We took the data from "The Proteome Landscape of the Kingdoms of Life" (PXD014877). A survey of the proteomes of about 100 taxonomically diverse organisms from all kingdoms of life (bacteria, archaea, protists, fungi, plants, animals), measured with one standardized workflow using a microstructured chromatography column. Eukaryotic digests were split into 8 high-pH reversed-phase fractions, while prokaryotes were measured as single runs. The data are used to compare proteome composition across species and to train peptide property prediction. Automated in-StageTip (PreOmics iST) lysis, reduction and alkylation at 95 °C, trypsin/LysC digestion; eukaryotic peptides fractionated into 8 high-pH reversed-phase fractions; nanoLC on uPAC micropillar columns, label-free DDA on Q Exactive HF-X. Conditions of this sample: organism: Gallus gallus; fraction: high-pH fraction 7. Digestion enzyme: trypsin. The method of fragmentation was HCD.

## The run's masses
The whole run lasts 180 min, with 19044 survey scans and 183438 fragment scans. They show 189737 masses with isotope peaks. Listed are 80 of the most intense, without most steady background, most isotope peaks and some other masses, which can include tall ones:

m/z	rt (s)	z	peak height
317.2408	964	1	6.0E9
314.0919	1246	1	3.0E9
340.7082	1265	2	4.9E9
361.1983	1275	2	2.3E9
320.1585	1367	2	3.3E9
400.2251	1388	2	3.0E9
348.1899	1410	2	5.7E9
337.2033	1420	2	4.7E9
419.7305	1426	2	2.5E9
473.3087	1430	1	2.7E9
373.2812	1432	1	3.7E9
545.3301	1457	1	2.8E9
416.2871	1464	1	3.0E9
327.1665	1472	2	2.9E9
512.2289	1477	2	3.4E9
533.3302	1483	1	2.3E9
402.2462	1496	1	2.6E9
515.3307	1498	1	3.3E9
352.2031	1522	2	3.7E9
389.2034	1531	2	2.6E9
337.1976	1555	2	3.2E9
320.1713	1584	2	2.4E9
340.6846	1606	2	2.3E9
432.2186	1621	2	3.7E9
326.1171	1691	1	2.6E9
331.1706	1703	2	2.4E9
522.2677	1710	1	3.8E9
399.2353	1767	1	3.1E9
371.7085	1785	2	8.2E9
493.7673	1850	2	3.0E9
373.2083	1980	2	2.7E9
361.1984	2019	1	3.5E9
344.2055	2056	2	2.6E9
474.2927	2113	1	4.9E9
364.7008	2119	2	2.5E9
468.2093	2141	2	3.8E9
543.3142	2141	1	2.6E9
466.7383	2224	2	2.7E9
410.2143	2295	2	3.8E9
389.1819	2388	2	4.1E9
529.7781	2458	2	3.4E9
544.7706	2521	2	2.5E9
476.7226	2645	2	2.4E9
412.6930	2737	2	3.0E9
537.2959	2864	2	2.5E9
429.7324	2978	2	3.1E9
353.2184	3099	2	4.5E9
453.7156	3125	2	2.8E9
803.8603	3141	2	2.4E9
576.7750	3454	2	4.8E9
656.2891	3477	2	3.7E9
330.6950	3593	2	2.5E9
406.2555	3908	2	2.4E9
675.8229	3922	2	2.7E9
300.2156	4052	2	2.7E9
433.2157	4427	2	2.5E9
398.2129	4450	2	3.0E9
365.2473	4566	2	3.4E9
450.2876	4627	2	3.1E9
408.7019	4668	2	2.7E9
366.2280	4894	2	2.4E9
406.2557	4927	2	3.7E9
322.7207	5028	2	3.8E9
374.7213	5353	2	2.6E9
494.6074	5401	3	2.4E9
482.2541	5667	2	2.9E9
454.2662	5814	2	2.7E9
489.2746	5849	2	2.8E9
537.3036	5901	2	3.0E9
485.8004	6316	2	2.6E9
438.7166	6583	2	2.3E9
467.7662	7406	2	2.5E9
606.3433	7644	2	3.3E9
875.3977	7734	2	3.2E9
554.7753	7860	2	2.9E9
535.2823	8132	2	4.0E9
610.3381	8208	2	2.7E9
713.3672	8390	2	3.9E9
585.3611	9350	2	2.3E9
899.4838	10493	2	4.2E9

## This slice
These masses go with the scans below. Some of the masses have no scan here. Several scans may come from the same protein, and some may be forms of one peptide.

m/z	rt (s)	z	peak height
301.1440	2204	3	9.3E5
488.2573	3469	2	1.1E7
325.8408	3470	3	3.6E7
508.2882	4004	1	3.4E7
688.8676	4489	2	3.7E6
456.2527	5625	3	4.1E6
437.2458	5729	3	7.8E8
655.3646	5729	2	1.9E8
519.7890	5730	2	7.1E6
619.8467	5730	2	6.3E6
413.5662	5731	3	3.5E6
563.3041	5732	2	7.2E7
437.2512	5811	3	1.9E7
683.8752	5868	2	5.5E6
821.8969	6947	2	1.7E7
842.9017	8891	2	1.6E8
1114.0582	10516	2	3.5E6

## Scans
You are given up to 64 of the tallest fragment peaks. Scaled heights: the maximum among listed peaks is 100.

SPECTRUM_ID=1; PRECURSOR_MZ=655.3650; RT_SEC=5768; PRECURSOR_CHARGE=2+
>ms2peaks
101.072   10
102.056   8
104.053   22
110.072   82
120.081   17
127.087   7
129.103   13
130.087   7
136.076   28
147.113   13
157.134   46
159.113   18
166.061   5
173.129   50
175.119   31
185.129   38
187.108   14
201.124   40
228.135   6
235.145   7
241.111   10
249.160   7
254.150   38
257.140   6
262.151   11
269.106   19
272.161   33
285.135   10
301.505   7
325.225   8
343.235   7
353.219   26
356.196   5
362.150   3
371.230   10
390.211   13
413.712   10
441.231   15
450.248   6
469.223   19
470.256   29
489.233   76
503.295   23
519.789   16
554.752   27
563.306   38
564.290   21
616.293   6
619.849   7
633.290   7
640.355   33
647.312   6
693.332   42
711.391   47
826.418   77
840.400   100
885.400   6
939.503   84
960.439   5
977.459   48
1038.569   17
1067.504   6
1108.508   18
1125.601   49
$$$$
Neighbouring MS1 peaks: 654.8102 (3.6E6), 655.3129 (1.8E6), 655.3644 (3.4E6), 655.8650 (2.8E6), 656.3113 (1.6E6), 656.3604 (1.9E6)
Peaks accounted for:
y1 +R	175.119
y2 +S	262.151
y3 +Q	390.211
y4 +L	503.295
y5 +H	640.355
y6 +A	711.391
y6^2+	356.196
y7 +D	826.418
y7^2+	413.712
y8 +L	939.503
y8^2+	470.256
y9 +V	1038.569
y9^2+	519.789
y10 +S	1125.601
y10^2+	563.306
y11^2+ +L	619.849
b2 +AL	185.129
b3 +S	272.161
b4 +V	371.230
b3-H2O	254.150
b4-H2O	353.219
a2	157.134
a4	343.235
int(SV-CO)	159.113
int(LS-CO)	173.129
int(SV)	187.108
int(LS)	201.124
int(AHLQ)	450.248
immonium Q	101.072
immonium H	110.072
Peptide matches:
#1 ALSVLDAHLQSR - 99%
Source protein: Eukaryotic translation elongation factor 1 gamma (A0A8V0X0T8)

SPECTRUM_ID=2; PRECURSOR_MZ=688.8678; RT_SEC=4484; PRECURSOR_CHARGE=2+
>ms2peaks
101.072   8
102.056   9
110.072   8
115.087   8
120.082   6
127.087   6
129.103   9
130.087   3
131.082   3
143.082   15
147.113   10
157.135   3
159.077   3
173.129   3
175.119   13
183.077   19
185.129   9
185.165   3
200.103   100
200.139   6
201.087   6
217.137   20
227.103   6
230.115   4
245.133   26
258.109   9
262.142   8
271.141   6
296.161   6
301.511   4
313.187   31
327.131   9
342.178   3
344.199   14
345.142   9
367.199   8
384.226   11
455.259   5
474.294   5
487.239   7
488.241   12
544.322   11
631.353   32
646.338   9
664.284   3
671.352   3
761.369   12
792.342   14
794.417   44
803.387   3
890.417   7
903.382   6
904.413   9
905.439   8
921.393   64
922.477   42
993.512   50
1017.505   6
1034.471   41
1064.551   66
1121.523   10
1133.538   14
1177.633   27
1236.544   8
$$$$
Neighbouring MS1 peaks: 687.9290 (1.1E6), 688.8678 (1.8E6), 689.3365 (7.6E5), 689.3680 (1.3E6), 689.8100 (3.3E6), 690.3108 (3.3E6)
Peaks accounted for:
y1 +R	175.119
y5	544.322
y6 +S	631.353
y7 +Y	794.417
y8 +Q	922.477
y9 +A	993.512
y10 +A	1064.551
y11 +I	1177.633
b2 +AQ	200.103
b3 +I	313.187
b4 +A	384.226
b5 +A	455.259
b2-NH3	183.077
b3-NH3	296.161
b4-NH3	367.199
int(IA-CO)	157.135
int(IA)	185.129
int(AAQ)	271.141
immonium Q	101.072
Peptide matches:
#1 AQIAAQYSGAQLR - 99%
Source protein: Eukaryotic translation elongation factor 1 gamma (A0A8V0X0T8)
Likely interfering peptide: AADSIC[+57.0215]DGDLVDK, 2+, precursor 689.81. Ions: b2 143.082, y1 147.113, b3 258.109, y2 262.142, b4 345.142, y4 474.294, y6 646.338, y7 761.369, y8 921.393, y11 1236.544

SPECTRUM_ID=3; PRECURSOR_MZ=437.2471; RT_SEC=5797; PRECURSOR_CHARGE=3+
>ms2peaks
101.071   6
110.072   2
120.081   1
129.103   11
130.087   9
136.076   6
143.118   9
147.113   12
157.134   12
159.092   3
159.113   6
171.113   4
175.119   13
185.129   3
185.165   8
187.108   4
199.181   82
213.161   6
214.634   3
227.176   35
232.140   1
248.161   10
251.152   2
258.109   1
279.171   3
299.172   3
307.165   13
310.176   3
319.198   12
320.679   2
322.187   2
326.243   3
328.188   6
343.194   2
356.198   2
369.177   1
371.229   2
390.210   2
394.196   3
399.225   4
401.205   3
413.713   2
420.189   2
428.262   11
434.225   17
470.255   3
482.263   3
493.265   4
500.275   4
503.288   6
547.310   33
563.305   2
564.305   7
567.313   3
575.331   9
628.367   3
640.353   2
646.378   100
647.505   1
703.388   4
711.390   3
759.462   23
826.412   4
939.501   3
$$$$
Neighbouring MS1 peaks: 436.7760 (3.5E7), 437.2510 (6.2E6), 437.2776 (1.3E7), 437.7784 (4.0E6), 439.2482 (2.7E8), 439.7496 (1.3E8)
Same neutral mass as scan 1, at another charge and at about the same time. The peaks in common include scan 1's y5, y6, y6^2+, y7, y7^2+, y8, y8^2+ and y10^2+.
Peaks accounted for:
y1 +R	175.119
y3 +QS	390.210
y5 +HL	640.353
y5^2+	320.679
y6 +A	711.390
y6^2+	356.198
y7 +D	826.412
y7^2+	413.713
y8 +L	939.501
y8^2+	470.255
y10^2+ +SV	563.305
b2 +AL	185.129
b4 +SV	371.229
a2	157.134
immonium Q	101.071
immonium H	110.072
Peptide matches:
#1 ALSVLDAHLQSR - 90%
Source protein: Eukaryotic translation elongation factor 1 gamma (A0A8V0X0T8)

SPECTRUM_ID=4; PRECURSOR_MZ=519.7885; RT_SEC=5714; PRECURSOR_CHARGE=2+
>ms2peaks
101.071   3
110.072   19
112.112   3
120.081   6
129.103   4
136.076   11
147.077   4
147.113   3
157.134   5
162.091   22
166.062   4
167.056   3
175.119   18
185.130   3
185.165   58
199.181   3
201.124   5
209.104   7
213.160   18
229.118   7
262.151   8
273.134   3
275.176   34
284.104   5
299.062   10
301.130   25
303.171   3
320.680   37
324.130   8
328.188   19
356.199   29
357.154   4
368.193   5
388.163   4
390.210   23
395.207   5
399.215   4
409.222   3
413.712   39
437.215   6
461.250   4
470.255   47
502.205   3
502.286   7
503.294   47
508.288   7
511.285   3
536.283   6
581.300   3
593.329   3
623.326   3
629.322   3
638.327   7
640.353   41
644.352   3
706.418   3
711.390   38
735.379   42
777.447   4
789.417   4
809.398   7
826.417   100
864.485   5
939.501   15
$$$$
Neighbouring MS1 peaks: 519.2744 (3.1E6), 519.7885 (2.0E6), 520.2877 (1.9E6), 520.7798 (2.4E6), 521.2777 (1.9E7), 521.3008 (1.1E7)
Relative to scan 1, the neutral mass is about 271.15 Da lighter. The two peak together, so the shorter may have broken off the longer in the ion source. The peaks in common include scan 1's y4, y5, y6, y6^2+, y7, y7^2+, y8 and y8^2+.
Peaks accounted for:
y1 +R	175.119
y2 +S	262.151
y3 +Q	390.210
y4 +L	503.294
y5 +H	640.353
y5^2+	320.680
y6 +A	711.390
y6^2+	356.199
y7 +D	826.417
y7^2+	413.712
y8 +L	939.501
y8^2+	470.255
b2 +VL	213.160
b3 +D	328.188
b5 +AH	536.283
y5-NH3	623.326
y7-NH3	809.398
y8-H2O^2+	461.250
a2	185.165
a5	508.288
int(LD-CO)	201.124
int(AH)	209.104
int(LD)	229.118
int(DAH)	324.130
int(LDAH)	437.215
immonium Q	101.071
immonium H	110.072
Peptide matches:
#1 VLDAHLQSR - 99%
Source protein: Eukaryotic translation elongation factor 1 gamma (A0A8V0X0T8)

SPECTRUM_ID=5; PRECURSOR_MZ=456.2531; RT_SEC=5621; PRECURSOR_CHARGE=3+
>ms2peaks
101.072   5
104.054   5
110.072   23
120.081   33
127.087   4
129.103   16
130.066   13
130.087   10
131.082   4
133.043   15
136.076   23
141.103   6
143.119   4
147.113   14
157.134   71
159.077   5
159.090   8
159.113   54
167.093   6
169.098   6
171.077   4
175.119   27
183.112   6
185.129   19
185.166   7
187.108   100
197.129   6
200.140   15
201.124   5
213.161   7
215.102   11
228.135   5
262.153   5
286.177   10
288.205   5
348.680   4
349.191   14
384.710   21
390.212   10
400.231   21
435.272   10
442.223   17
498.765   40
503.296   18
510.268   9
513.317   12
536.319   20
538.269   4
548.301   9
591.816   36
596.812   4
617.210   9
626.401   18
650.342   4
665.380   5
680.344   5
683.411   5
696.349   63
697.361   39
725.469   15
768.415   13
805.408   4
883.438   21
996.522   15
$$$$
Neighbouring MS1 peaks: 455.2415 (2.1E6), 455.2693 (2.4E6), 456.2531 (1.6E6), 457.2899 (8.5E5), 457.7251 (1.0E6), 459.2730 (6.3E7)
Compared with scan 3, the neutral mass is about 57.02 Da heavier. Shared peaks include that scan's b2, y1 and y3. Shifted by that mass, divided by the ion's charge: that scan's y5^2+ to 349.191, y6 to 768.415, y6^2+ to 384.710, y7 to 883.438, y7^2+ to 442.223.
Peaks accounted for:
y1 +R	175.119
y2 +S	262.153
y3 +Q	390.212
y4 +L	503.296
y5^2+ +H[+57.0215]	349.191
y6 +A	768.415
y6^2+	384.710
y7 +D	883.438
y7^2+	442.223
y8 +L	996.522
y8^2+	498.765
y9^2+ +V	548.301
y10^2+ +S	591.816
b2 +AL	185.129
y5-NH3	680.344
a2	157.134
immonium Q	101.072
immonium H	110.072
Peptide matches:
#1 ALSVLDAH[+57.0215]LQSR - 90%
Source protein: Eukaryotic translation elongation factor 1 gamma (A0A8V0X0T8)

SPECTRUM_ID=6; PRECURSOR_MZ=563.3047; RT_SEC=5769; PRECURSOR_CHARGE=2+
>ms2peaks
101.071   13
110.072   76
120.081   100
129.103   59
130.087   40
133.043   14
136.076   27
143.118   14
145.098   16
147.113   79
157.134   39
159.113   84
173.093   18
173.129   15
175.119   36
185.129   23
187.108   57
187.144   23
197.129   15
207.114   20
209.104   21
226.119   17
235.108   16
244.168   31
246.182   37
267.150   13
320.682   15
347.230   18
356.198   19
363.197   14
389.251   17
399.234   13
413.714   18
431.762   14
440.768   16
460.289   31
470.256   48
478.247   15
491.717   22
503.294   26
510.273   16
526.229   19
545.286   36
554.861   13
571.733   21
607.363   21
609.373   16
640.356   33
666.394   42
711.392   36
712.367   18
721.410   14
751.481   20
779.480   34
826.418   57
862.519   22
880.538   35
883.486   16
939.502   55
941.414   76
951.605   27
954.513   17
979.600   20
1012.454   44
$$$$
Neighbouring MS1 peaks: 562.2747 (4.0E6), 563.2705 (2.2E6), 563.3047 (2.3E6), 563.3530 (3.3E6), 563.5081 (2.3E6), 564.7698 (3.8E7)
Against scan 4, this peptide measures about 87.03 Da heavier. The peaks in common include scan 4's y5, y5^2+, y6, y6^2+, y7, y7^2+, y8 and y8^2+.
Peaks accounted for:
y1 +R	175.119
y4 +LQS	503.294
y5 +H	640.356
y5^2+	320.682
y6 +A	711.392
y6^2+	356.198
y7 +D	826.418
y7^2+	413.714
y8 +L	939.502
y8^2+	470.256
b2 +SV	187.108
a2	159.113
immonium Q	101.071
immonium H	110.072
Peptide matches:
#1 SVLDAHLQSR - 99%
Source protein: Eukaryotic translation elongation factor 1 gamma (A0A8V0X0T8)

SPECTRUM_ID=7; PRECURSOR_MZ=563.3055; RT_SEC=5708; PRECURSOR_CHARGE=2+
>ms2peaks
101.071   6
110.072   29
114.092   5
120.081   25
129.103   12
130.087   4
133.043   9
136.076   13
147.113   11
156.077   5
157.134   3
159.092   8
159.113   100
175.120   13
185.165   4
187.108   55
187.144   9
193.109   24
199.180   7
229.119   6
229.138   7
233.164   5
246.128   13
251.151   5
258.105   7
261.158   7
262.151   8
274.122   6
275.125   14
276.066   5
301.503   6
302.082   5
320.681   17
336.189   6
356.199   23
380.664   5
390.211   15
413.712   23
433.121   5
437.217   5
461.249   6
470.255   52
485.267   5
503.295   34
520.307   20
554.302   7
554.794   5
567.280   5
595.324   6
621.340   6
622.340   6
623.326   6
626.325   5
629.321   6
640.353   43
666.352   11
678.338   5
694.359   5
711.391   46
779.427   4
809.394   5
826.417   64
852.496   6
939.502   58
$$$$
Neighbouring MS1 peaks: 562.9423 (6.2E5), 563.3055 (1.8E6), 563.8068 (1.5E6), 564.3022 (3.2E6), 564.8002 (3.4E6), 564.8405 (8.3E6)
Same precursor as scan 6. Shared peaks include that scan's y5, y5^2+, y6, y6^2+, y7, y7^2+, y8 and y8^2+.
Peaks accounted for:
y1 +R	175.120
y2 +S	262.151
y3 +Q	390.211
y4 +L	503.295
y5 +H	640.353
y5^2+	320.681
y6 +A	711.391
y6^2+	356.199
y7 +D	826.417
y7^2+	413.712
y8 +L	939.502
y8^2+	470.255
b2 +SV	187.108
y5-H2O	622.340
y6-NH3	694.359
y7-NH3	809.394
y8-H2O^2+	461.249
a2	159.113
p-H2O^2+	554.302
p-NH3^2+	554.794
int(LD)	229.119
int(HL)	251.151
int(LDAH)	437.217
immonium Q	101.071
immonium H	110.072
Peptide matches:
#1 SVLDAHLQSR - 99%
Source protein: Eukaryotic translation elongation factor 1 gamma (A0A8V0X0T8)

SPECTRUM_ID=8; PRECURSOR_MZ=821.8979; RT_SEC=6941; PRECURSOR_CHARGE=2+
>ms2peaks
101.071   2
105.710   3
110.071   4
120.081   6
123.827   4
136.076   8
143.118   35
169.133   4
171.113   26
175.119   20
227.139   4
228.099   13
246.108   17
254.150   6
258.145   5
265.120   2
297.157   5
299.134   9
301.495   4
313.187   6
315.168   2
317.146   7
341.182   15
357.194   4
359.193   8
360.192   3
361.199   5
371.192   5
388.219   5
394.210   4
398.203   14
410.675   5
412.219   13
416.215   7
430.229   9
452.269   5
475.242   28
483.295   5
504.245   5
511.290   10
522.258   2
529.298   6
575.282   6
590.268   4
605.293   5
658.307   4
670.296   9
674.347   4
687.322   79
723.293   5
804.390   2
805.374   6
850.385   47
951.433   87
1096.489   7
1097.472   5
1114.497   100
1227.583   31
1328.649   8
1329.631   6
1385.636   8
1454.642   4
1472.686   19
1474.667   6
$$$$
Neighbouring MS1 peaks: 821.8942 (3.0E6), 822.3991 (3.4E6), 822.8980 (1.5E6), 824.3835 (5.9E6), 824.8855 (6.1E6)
Peaks accounted for:
y1 +R	175.119
y2 +W	361.199
y3 +N	475.242
y4 +D	590.268
y5 +P	687.322
y6 +Y	850.385
y7 +T	951.433
y8 +Y	1114.497
y9 +L	1227.583
y12 +SGT	1472.686
b2 +AV	171.113
b3 +S	258.145
b4 +G	315.168
b5 +T	416.215
b6 +L	529.298
y5-NH3	670.296
y8-H2O	1096.489
y8-NH3	1097.472
y9-H2O^2+	605.293
b4-H2O	297.157
b5-H2O	398.203
b6-H2O	511.290
b7-H2O	674.347
a2	143.118
a5	388.219
int(SGT-H2O)	228.099
int(SGT)	246.108
int(YT)	265.120
int(SGTL)	359.193
immonium Y	136.076
Peptide matches:
#1 AVSGTLYTYPDNWR - 99%
Source protein: Eukaryotic translation elongation factor 1 gamma (A0A8V0X0T8)

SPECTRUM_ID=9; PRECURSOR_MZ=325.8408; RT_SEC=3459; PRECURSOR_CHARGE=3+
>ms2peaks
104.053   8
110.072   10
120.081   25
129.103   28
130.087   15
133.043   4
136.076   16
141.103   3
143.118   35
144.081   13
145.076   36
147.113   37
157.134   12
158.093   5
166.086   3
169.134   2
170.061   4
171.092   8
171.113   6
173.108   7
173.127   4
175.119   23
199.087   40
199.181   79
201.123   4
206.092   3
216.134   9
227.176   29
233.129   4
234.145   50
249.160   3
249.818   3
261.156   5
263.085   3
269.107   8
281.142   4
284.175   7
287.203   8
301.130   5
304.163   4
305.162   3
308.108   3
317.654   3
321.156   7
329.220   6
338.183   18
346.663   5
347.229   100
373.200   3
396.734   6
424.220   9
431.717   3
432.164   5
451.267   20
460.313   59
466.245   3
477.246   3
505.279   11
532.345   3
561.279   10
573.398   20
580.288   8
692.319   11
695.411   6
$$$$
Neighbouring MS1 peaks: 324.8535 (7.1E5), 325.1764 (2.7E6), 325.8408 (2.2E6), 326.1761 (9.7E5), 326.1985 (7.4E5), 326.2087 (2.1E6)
Peaks accounted for:
y1 +K	147.113
y2 +N	261.156
y3 +Y	424.220
y4 +H	561.279
y4^2+	281.142
y5 +M	692.319
y5^2+	346.663
y7^2+ +GI	431.717
b2 +LG	171.113
y1-H2O	129.103
y1-NH3	130.087
a2	143.118
immonium M	104.053
immonium H	110.072
immonium Y	136.076
Peptide matches:
#1 LGIMHYNK - 98%
Source protein: Eukaryotic translation elongation factor 1 gamma (A0A8V0X0T8)

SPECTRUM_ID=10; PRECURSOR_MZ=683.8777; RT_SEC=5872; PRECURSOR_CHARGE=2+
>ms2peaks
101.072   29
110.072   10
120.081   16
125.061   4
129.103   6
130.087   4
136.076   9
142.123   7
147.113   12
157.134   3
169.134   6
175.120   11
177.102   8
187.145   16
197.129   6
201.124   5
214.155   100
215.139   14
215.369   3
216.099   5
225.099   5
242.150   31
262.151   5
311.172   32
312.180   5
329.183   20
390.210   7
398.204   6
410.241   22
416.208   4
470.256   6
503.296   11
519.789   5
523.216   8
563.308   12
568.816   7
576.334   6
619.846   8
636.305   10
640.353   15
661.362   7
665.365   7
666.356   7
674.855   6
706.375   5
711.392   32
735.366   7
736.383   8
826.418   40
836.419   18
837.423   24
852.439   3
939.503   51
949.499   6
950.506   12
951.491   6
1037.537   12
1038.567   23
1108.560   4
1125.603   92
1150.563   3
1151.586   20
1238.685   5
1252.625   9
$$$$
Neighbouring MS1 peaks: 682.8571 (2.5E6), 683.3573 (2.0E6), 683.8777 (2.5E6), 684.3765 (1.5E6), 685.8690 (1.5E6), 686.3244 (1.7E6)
The same neutral mass as scan 5, in a different charge state, but 4 min later. A modification may sit on another residue here, which would move the fragments between the two sites. Shared peaks include that scan's y1, y2, y3 and y4.
Peaks accounted for:
y1 +R	175.120
y2 +S	262.151
y3 +Q	390.210
y4 +L	503.296
y5 +H	640.353
y6 +A	711.392
y7 +D	826.418
y8 +L	939.503
y8^2+	470.256
y9 +V	1038.567
y9^2+	519.789
y10 +S	1125.603
y10^2+	563.308
y11 +L	1238.685
y11^2+	619.846
b2 +[+57.0215]-AL	242.150
b3 +S	329.183
b3-H2O	311.172
b4-H2O	410.241
a1	101.072
a2	214.155
int(LS)	201.124
int(QS)	216.099
immonium H	110.072
Peptide matches:
#1 [+57.0215]-ALSVLDAHLQSR - 75%
Source protein: Eukaryotic translation elongation factor 1 gamma (A0A8V0X0T8), if the peptide is right

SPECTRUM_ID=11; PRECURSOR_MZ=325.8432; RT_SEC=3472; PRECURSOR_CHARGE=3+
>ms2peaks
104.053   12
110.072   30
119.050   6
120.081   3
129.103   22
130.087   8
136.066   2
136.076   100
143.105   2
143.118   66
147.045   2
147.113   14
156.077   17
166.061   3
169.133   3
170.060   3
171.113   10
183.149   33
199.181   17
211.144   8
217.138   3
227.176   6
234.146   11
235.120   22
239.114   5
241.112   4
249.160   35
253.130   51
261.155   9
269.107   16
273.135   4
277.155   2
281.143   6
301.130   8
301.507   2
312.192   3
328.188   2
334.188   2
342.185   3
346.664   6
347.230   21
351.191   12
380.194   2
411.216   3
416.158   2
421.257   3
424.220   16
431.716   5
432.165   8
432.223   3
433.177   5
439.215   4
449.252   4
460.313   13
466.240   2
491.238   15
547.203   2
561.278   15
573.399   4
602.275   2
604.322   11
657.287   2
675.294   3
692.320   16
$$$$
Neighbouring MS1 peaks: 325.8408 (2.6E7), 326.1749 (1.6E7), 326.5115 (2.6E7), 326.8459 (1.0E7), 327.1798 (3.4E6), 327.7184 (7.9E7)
The same precursor as scan 9 and at about the same time. The peaks in common include that scan's y1, y2, y3, y4, y4^2+, y5, y5^2+ and y7^2+.
Peaks accounted for:
y1 +K	147.113
y2 +N	261.155
y3 +Y	424.220
y4 +H	561.278
y4^2+	281.143
y5 +M	692.320
y5^2+	346.664
y7^2+ +GI	431.716
b2 +LG	171.113
y1-H2O	129.103
y1-NH3	130.087
y5-NH3	675.294
a2	143.118
int(MH-CO)	241.112
int(MH)	269.107
int(HY-CO)	273.135
int(HY)	301.130
int(GIMH)	439.215
immonium M	104.053
immonium H	110.072
immonium Y	136.076
Peptide matches:
#1 LGIMHYNK - 90%
Source protein: Eukaryotic translation elongation factor 1 gamma (A0A8V0X0T8)

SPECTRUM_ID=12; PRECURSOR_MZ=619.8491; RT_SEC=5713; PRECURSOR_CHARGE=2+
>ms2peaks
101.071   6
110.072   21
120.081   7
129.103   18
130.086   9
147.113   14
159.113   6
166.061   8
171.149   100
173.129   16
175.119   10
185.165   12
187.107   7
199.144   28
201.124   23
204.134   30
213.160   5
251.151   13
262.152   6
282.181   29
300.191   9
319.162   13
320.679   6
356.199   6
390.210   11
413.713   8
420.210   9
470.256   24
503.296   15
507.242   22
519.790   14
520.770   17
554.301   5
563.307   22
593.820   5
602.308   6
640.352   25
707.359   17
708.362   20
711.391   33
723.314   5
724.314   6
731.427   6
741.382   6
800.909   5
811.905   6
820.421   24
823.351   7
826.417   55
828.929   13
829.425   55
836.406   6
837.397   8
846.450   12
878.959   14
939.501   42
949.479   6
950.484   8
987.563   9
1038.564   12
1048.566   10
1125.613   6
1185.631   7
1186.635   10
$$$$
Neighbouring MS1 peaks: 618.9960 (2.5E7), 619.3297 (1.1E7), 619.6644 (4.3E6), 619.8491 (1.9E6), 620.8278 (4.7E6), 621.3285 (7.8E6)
Against scan 1, the neutral mass is about 71.03 Da lighter. The two peak together, so the shorter may have broken off the longer in the ion source. Recurring here: scan 1's y7, y7^2+, y8, y8^2+, y9, y9^2+, y10 and y10^2+. Shifted by that mass: scan 1's b3 to 201.124 (b2 here), b4 to 300.191 (b3 here).
Peaks accounted for:
y1 +R	175.119
y2 +S	262.152
y3 +Q	390.210
y4 +L	503.296
y5 +H	640.352
y5^2+	320.679
y6 +A	711.391
y6^2+	356.199
y7 +D	826.417
y7^2+	413.713
y8 +L	939.501
y8^2+	470.256
y9 +V	1038.564
y9^2+	519.790
y10 +S	1125.613
y10^2+	563.307
b2 +LS	201.124
b3 +V	300.191
y10-H2O^2+	554.301
b3-H2O	282.181
a2	173.129
immonium Q	101.071
immonium H	110.072
Peptide matches:
#1 LSVLDAHLQSR - 99%
Source protein: Eukaryotic translation elongation factor 1 gamma (A0A8V0X0T8)

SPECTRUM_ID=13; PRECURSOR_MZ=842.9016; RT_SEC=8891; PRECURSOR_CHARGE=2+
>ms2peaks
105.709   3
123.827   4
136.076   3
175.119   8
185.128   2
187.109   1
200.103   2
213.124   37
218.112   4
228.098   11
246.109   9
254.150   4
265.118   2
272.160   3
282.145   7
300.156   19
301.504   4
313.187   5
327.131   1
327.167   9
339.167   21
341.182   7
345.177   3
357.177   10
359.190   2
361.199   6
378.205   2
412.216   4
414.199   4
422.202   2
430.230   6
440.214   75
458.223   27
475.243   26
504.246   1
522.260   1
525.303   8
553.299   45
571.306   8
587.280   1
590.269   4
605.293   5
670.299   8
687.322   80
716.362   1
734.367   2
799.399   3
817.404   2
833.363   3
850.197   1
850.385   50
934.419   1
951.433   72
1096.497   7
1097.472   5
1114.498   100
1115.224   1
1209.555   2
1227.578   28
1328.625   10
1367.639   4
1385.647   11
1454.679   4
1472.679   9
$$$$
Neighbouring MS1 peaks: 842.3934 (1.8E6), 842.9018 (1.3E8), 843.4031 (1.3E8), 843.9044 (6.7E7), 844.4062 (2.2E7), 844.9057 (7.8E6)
Against scan 8, this peptide measures about 42.01 Da heavier. Shared peaks include scan 8's y3, y4, y5, y6, y7, y8, y9 and y12. Moved by the same mass: scan 8's b2 to 213.124, b3 to 300.156, b4 to 357.177, b5 to 458.223, b6 to 571.306.
Peaks accounted for:
y1 +R	175.119
y2 +W	361.199
y3 +N	475.243
y4 +D	590.269
y5 +P	687.322
y6 +Y	850.385
y7 +T	951.433
y8 +Y	1114.498
y9 +L	1227.578
y10 +T	1328.625
y11 +G	1385.647
y12 +S	1472.679
b2 +[+42.0106]-AV	213.124
b3 +S	300.156
b4 +G	357.177
b5 +T	458.223
b6 +L	571.306
b7 +Y	734.367
y5-NH3	670.299
y6-NH3	833.363
y8-H2O	1096.497
y8-NH3	1097.472
y9-H2O^2+	605.293
y11-H2O	1367.639
y12-H2O	1454.679
b3-H2O	282.145
b4-H2O	339.167
b5-H2O	440.214
b6-H2O	553.299
b7-H2O	716.362
b8-H2O	817.404
a2	185.128
a3	272.160
a5	430.230
int(VS)	187.109
int(SGT-H2O)	228.098
int(SGT)	246.109
int(YT)	265.118
int(PDN)	327.131
int(VSGT)	345.177
int(SGTL)	359.190
int(TLY)	378.205
immonium Y	136.076
Peptide matches:
#1 [+42.0106]-AVSGTLYTYPDNWR - 99%
Source protein: Eukaryotic translation elongation factor 1 gamma (A0A8V0X0T8)

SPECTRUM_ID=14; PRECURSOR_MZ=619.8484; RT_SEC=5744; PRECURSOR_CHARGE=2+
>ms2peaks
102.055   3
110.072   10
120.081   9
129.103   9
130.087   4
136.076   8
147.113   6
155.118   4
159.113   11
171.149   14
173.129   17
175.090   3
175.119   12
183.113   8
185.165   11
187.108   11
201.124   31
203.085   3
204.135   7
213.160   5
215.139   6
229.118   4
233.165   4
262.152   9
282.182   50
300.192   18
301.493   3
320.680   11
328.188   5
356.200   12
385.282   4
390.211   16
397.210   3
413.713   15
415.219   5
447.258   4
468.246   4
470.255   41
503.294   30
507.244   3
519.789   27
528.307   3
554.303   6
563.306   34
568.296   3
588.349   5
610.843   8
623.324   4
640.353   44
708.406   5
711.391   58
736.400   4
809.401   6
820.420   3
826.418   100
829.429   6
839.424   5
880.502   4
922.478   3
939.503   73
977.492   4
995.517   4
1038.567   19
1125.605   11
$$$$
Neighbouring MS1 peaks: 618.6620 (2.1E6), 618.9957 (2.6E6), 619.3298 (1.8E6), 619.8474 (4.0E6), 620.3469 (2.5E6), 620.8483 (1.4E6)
Same precursor as scan 12. Shared peaks include that scan's y7, y7^2+, y8, y8^2+, y9, y9^2+, y10 and y10^2+.
Peaks accounted for:
y1 +R	175.119
y2 +S	262.152
y3 +Q	390.211
y4 +L	503.294
y5 +H	640.353
y5^2+	320.680
y6 +A	711.391
y6^2+	356.200
y7 +D	826.418
y7^2+	413.713
y8 +L	939.503
y8^2+	470.255
y9 +V	1038.567
y9^2+	519.789
y10 +S	1125.605
y10^2+	563.306
b2 +LS	201.124
b3 +V	300.192
b5 +LD	528.307
b7 +AH	736.400
y5-NH3	623.324
y8-NH3	922.478
y10-H2O^2+	554.303
b2-H2O	183.113
b3-H2O	282.182
a2	173.129
a7	708.406
p-H2O^2+	610.843
int(SV-CO)	159.113
int(VL-CO)	185.165
int(SV)	187.108
int(VL)	213.160
int(LD)	229.118
int(VLD)	328.188
int(SVLD)	415.219
immonium H	110.072
Peptide matches:
#1 LSVLDAHLQSR - 99%
Source protein: Eukaryotic translation elongation factor 1 gamma (A0A8V0X0T8)

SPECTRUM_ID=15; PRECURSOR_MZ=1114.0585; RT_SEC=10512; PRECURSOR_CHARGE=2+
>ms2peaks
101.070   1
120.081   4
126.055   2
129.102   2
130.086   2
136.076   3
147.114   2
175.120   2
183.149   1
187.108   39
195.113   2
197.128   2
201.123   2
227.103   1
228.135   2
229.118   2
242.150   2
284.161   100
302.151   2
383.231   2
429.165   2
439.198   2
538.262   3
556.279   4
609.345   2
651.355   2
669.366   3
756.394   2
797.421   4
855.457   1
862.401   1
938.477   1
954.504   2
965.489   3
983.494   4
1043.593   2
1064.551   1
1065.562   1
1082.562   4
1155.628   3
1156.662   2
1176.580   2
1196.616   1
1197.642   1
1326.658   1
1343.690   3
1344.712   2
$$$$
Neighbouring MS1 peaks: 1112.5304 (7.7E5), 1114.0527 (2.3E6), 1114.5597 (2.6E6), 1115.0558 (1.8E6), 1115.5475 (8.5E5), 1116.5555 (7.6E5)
Peaks accounted for:
y2 +PA	187.108
y3 +P	284.161
y4 +V	383.231
b6	556.279
b7 +L	669.366
b8 +Q	797.421
b9 +W	983.494
b10 +V	1082.562
b11 +N	1196.616
b12 +F	1343.690
b5-H2O	439.198
b6-H2O	538.262
b7-H2O	651.355
b9-H2O	965.489
b10-H2O	1064.551
b10-NH3	1065.562
b12-NH3	1326.658
int(PP)	195.113
int(VP)	197.128
int(DI-CO)	201.123
int(QV)	228.135
int(DI)	229.118
int(LQ)	242.150
immonium Q	101.070
immonium F	120.081
Peptide matches:
#1 EGAAQVLQWVNFADSDIVPPA - 99%
Source protein: Eukaryotic translation elongation factor 1 gamma (A0A8V0X0T8)

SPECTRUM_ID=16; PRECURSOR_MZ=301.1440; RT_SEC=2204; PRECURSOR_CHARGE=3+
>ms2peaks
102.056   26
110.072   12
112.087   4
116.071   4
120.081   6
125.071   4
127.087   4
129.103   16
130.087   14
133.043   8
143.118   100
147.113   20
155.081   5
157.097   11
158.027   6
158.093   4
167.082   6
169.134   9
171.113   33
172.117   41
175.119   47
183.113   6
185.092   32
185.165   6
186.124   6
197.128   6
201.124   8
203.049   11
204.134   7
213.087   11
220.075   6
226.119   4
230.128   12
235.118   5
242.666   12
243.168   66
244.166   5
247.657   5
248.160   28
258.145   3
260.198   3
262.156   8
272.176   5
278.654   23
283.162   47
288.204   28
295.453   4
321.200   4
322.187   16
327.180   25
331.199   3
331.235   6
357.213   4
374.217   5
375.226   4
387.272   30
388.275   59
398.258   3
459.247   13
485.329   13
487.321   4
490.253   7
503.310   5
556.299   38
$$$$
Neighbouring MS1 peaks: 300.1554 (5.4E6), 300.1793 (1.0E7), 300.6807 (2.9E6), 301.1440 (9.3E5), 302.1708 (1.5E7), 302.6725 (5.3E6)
Peaks accounted for:
y1 +R	175.119
y2 +F	322.187
y3 +H	459.247
y3^2+	230.128
y4 +P	556.299
y4^2+	278.654
y5^2+ +P	327.180
y1-NH3	158.093
a1	133.043
a2	220.075
immonium H	110.072
immonium R-NH3	112.087
immonium F	120.081
Peptide matches:
#1 C[+57.0215]SPPHFR at M+1 - 99%
Source protein: Eukaryotic translation elongation factor 1 gamma (A0A8V0X0T8)

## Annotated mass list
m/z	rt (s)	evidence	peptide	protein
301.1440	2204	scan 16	C[+57.0215]SPPHFR at M+1	Eukaryotic translation elongation factor 1 gamma (A0A8V0X0T8)
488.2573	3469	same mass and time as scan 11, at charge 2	LGIMHYNK	Eukaryotic translation elongation factor 1 gamma (A0A8V0X0T8)
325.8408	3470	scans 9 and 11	LGIMHYNK	Eukaryotic translation elongation factor 1 gamma (A0A8V0X0T8)
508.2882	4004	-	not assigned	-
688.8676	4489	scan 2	AQIAAQYSGAQLR	Eukaryotic translation elongation factor 1 gamma (A0A8V0X0T8)
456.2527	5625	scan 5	ALSVLDAH[+57.0215]LQSR	Eukaryotic translation elongation factor 1 gamma (A0A8V0X0T8)
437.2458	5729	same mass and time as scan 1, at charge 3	ALSVLDAHLQSR	Eukaryotic translation elongation factor 1 gamma (A0A8V0X0T8)
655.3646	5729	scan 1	ALSVLDAHLQSR	Eukaryotic translation elongation factor 1 gamma (A0A8V0X0T8)
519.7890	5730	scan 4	VLDAHLQSR	Eukaryotic translation elongation factor 1 gamma (A0A8V0X0T8)
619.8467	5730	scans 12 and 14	LSVLDAHLQSR	Eukaryotic translation elongation factor 1 gamma (A0A8V0X0T8)
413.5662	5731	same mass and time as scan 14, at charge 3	LSVLDAHLQSR	Eukaryotic translation elongation factor 1 gamma (A0A8V0X0T8)
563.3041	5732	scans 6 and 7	SVLDAHLQSR	Eukaryotic translation elongation factor 1 gamma (A0A8V0X0T8)
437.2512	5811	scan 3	ALSVLDAHLQSR	Eukaryotic translation elongation factor 1 gamma (A0A8V0X0T8)
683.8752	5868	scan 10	[+57.0215]-ALSVLDAHLQSR (uncertain)	Eukaryotic translation elongation factor 1 gamma (A0A8V0X0T8), if the peptide is right
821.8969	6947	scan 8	AVSGTLYTYPDNWR	Eukaryotic translation elongation factor 1 gamma (A0A8V0X0T8)
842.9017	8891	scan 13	[+42.0106]-AVSGTLYTYPDNWR	Eukaryotic translation elongation factor 1 gamma (A0A8V0X0T8)
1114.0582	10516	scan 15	EGAAQVLQWVNFADSDIVPPA	Eukaryotic translation elongation factor 1 gamma (A0A8V0X0T8)

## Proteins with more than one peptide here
- Scans 1, 2, 3, 4, 5, 6, 7, 8, 9, 11, 12, 13, 14, 15 and 16: 9 peptides of Eukaryotic translation elongation factor 1 gamma (A0A8V0X0T8). These scans cover residues 70-83, 87-99, 102-108, 177-197, 205-212 and 225-236 of its 528 residues. Scan 10 may belong here too.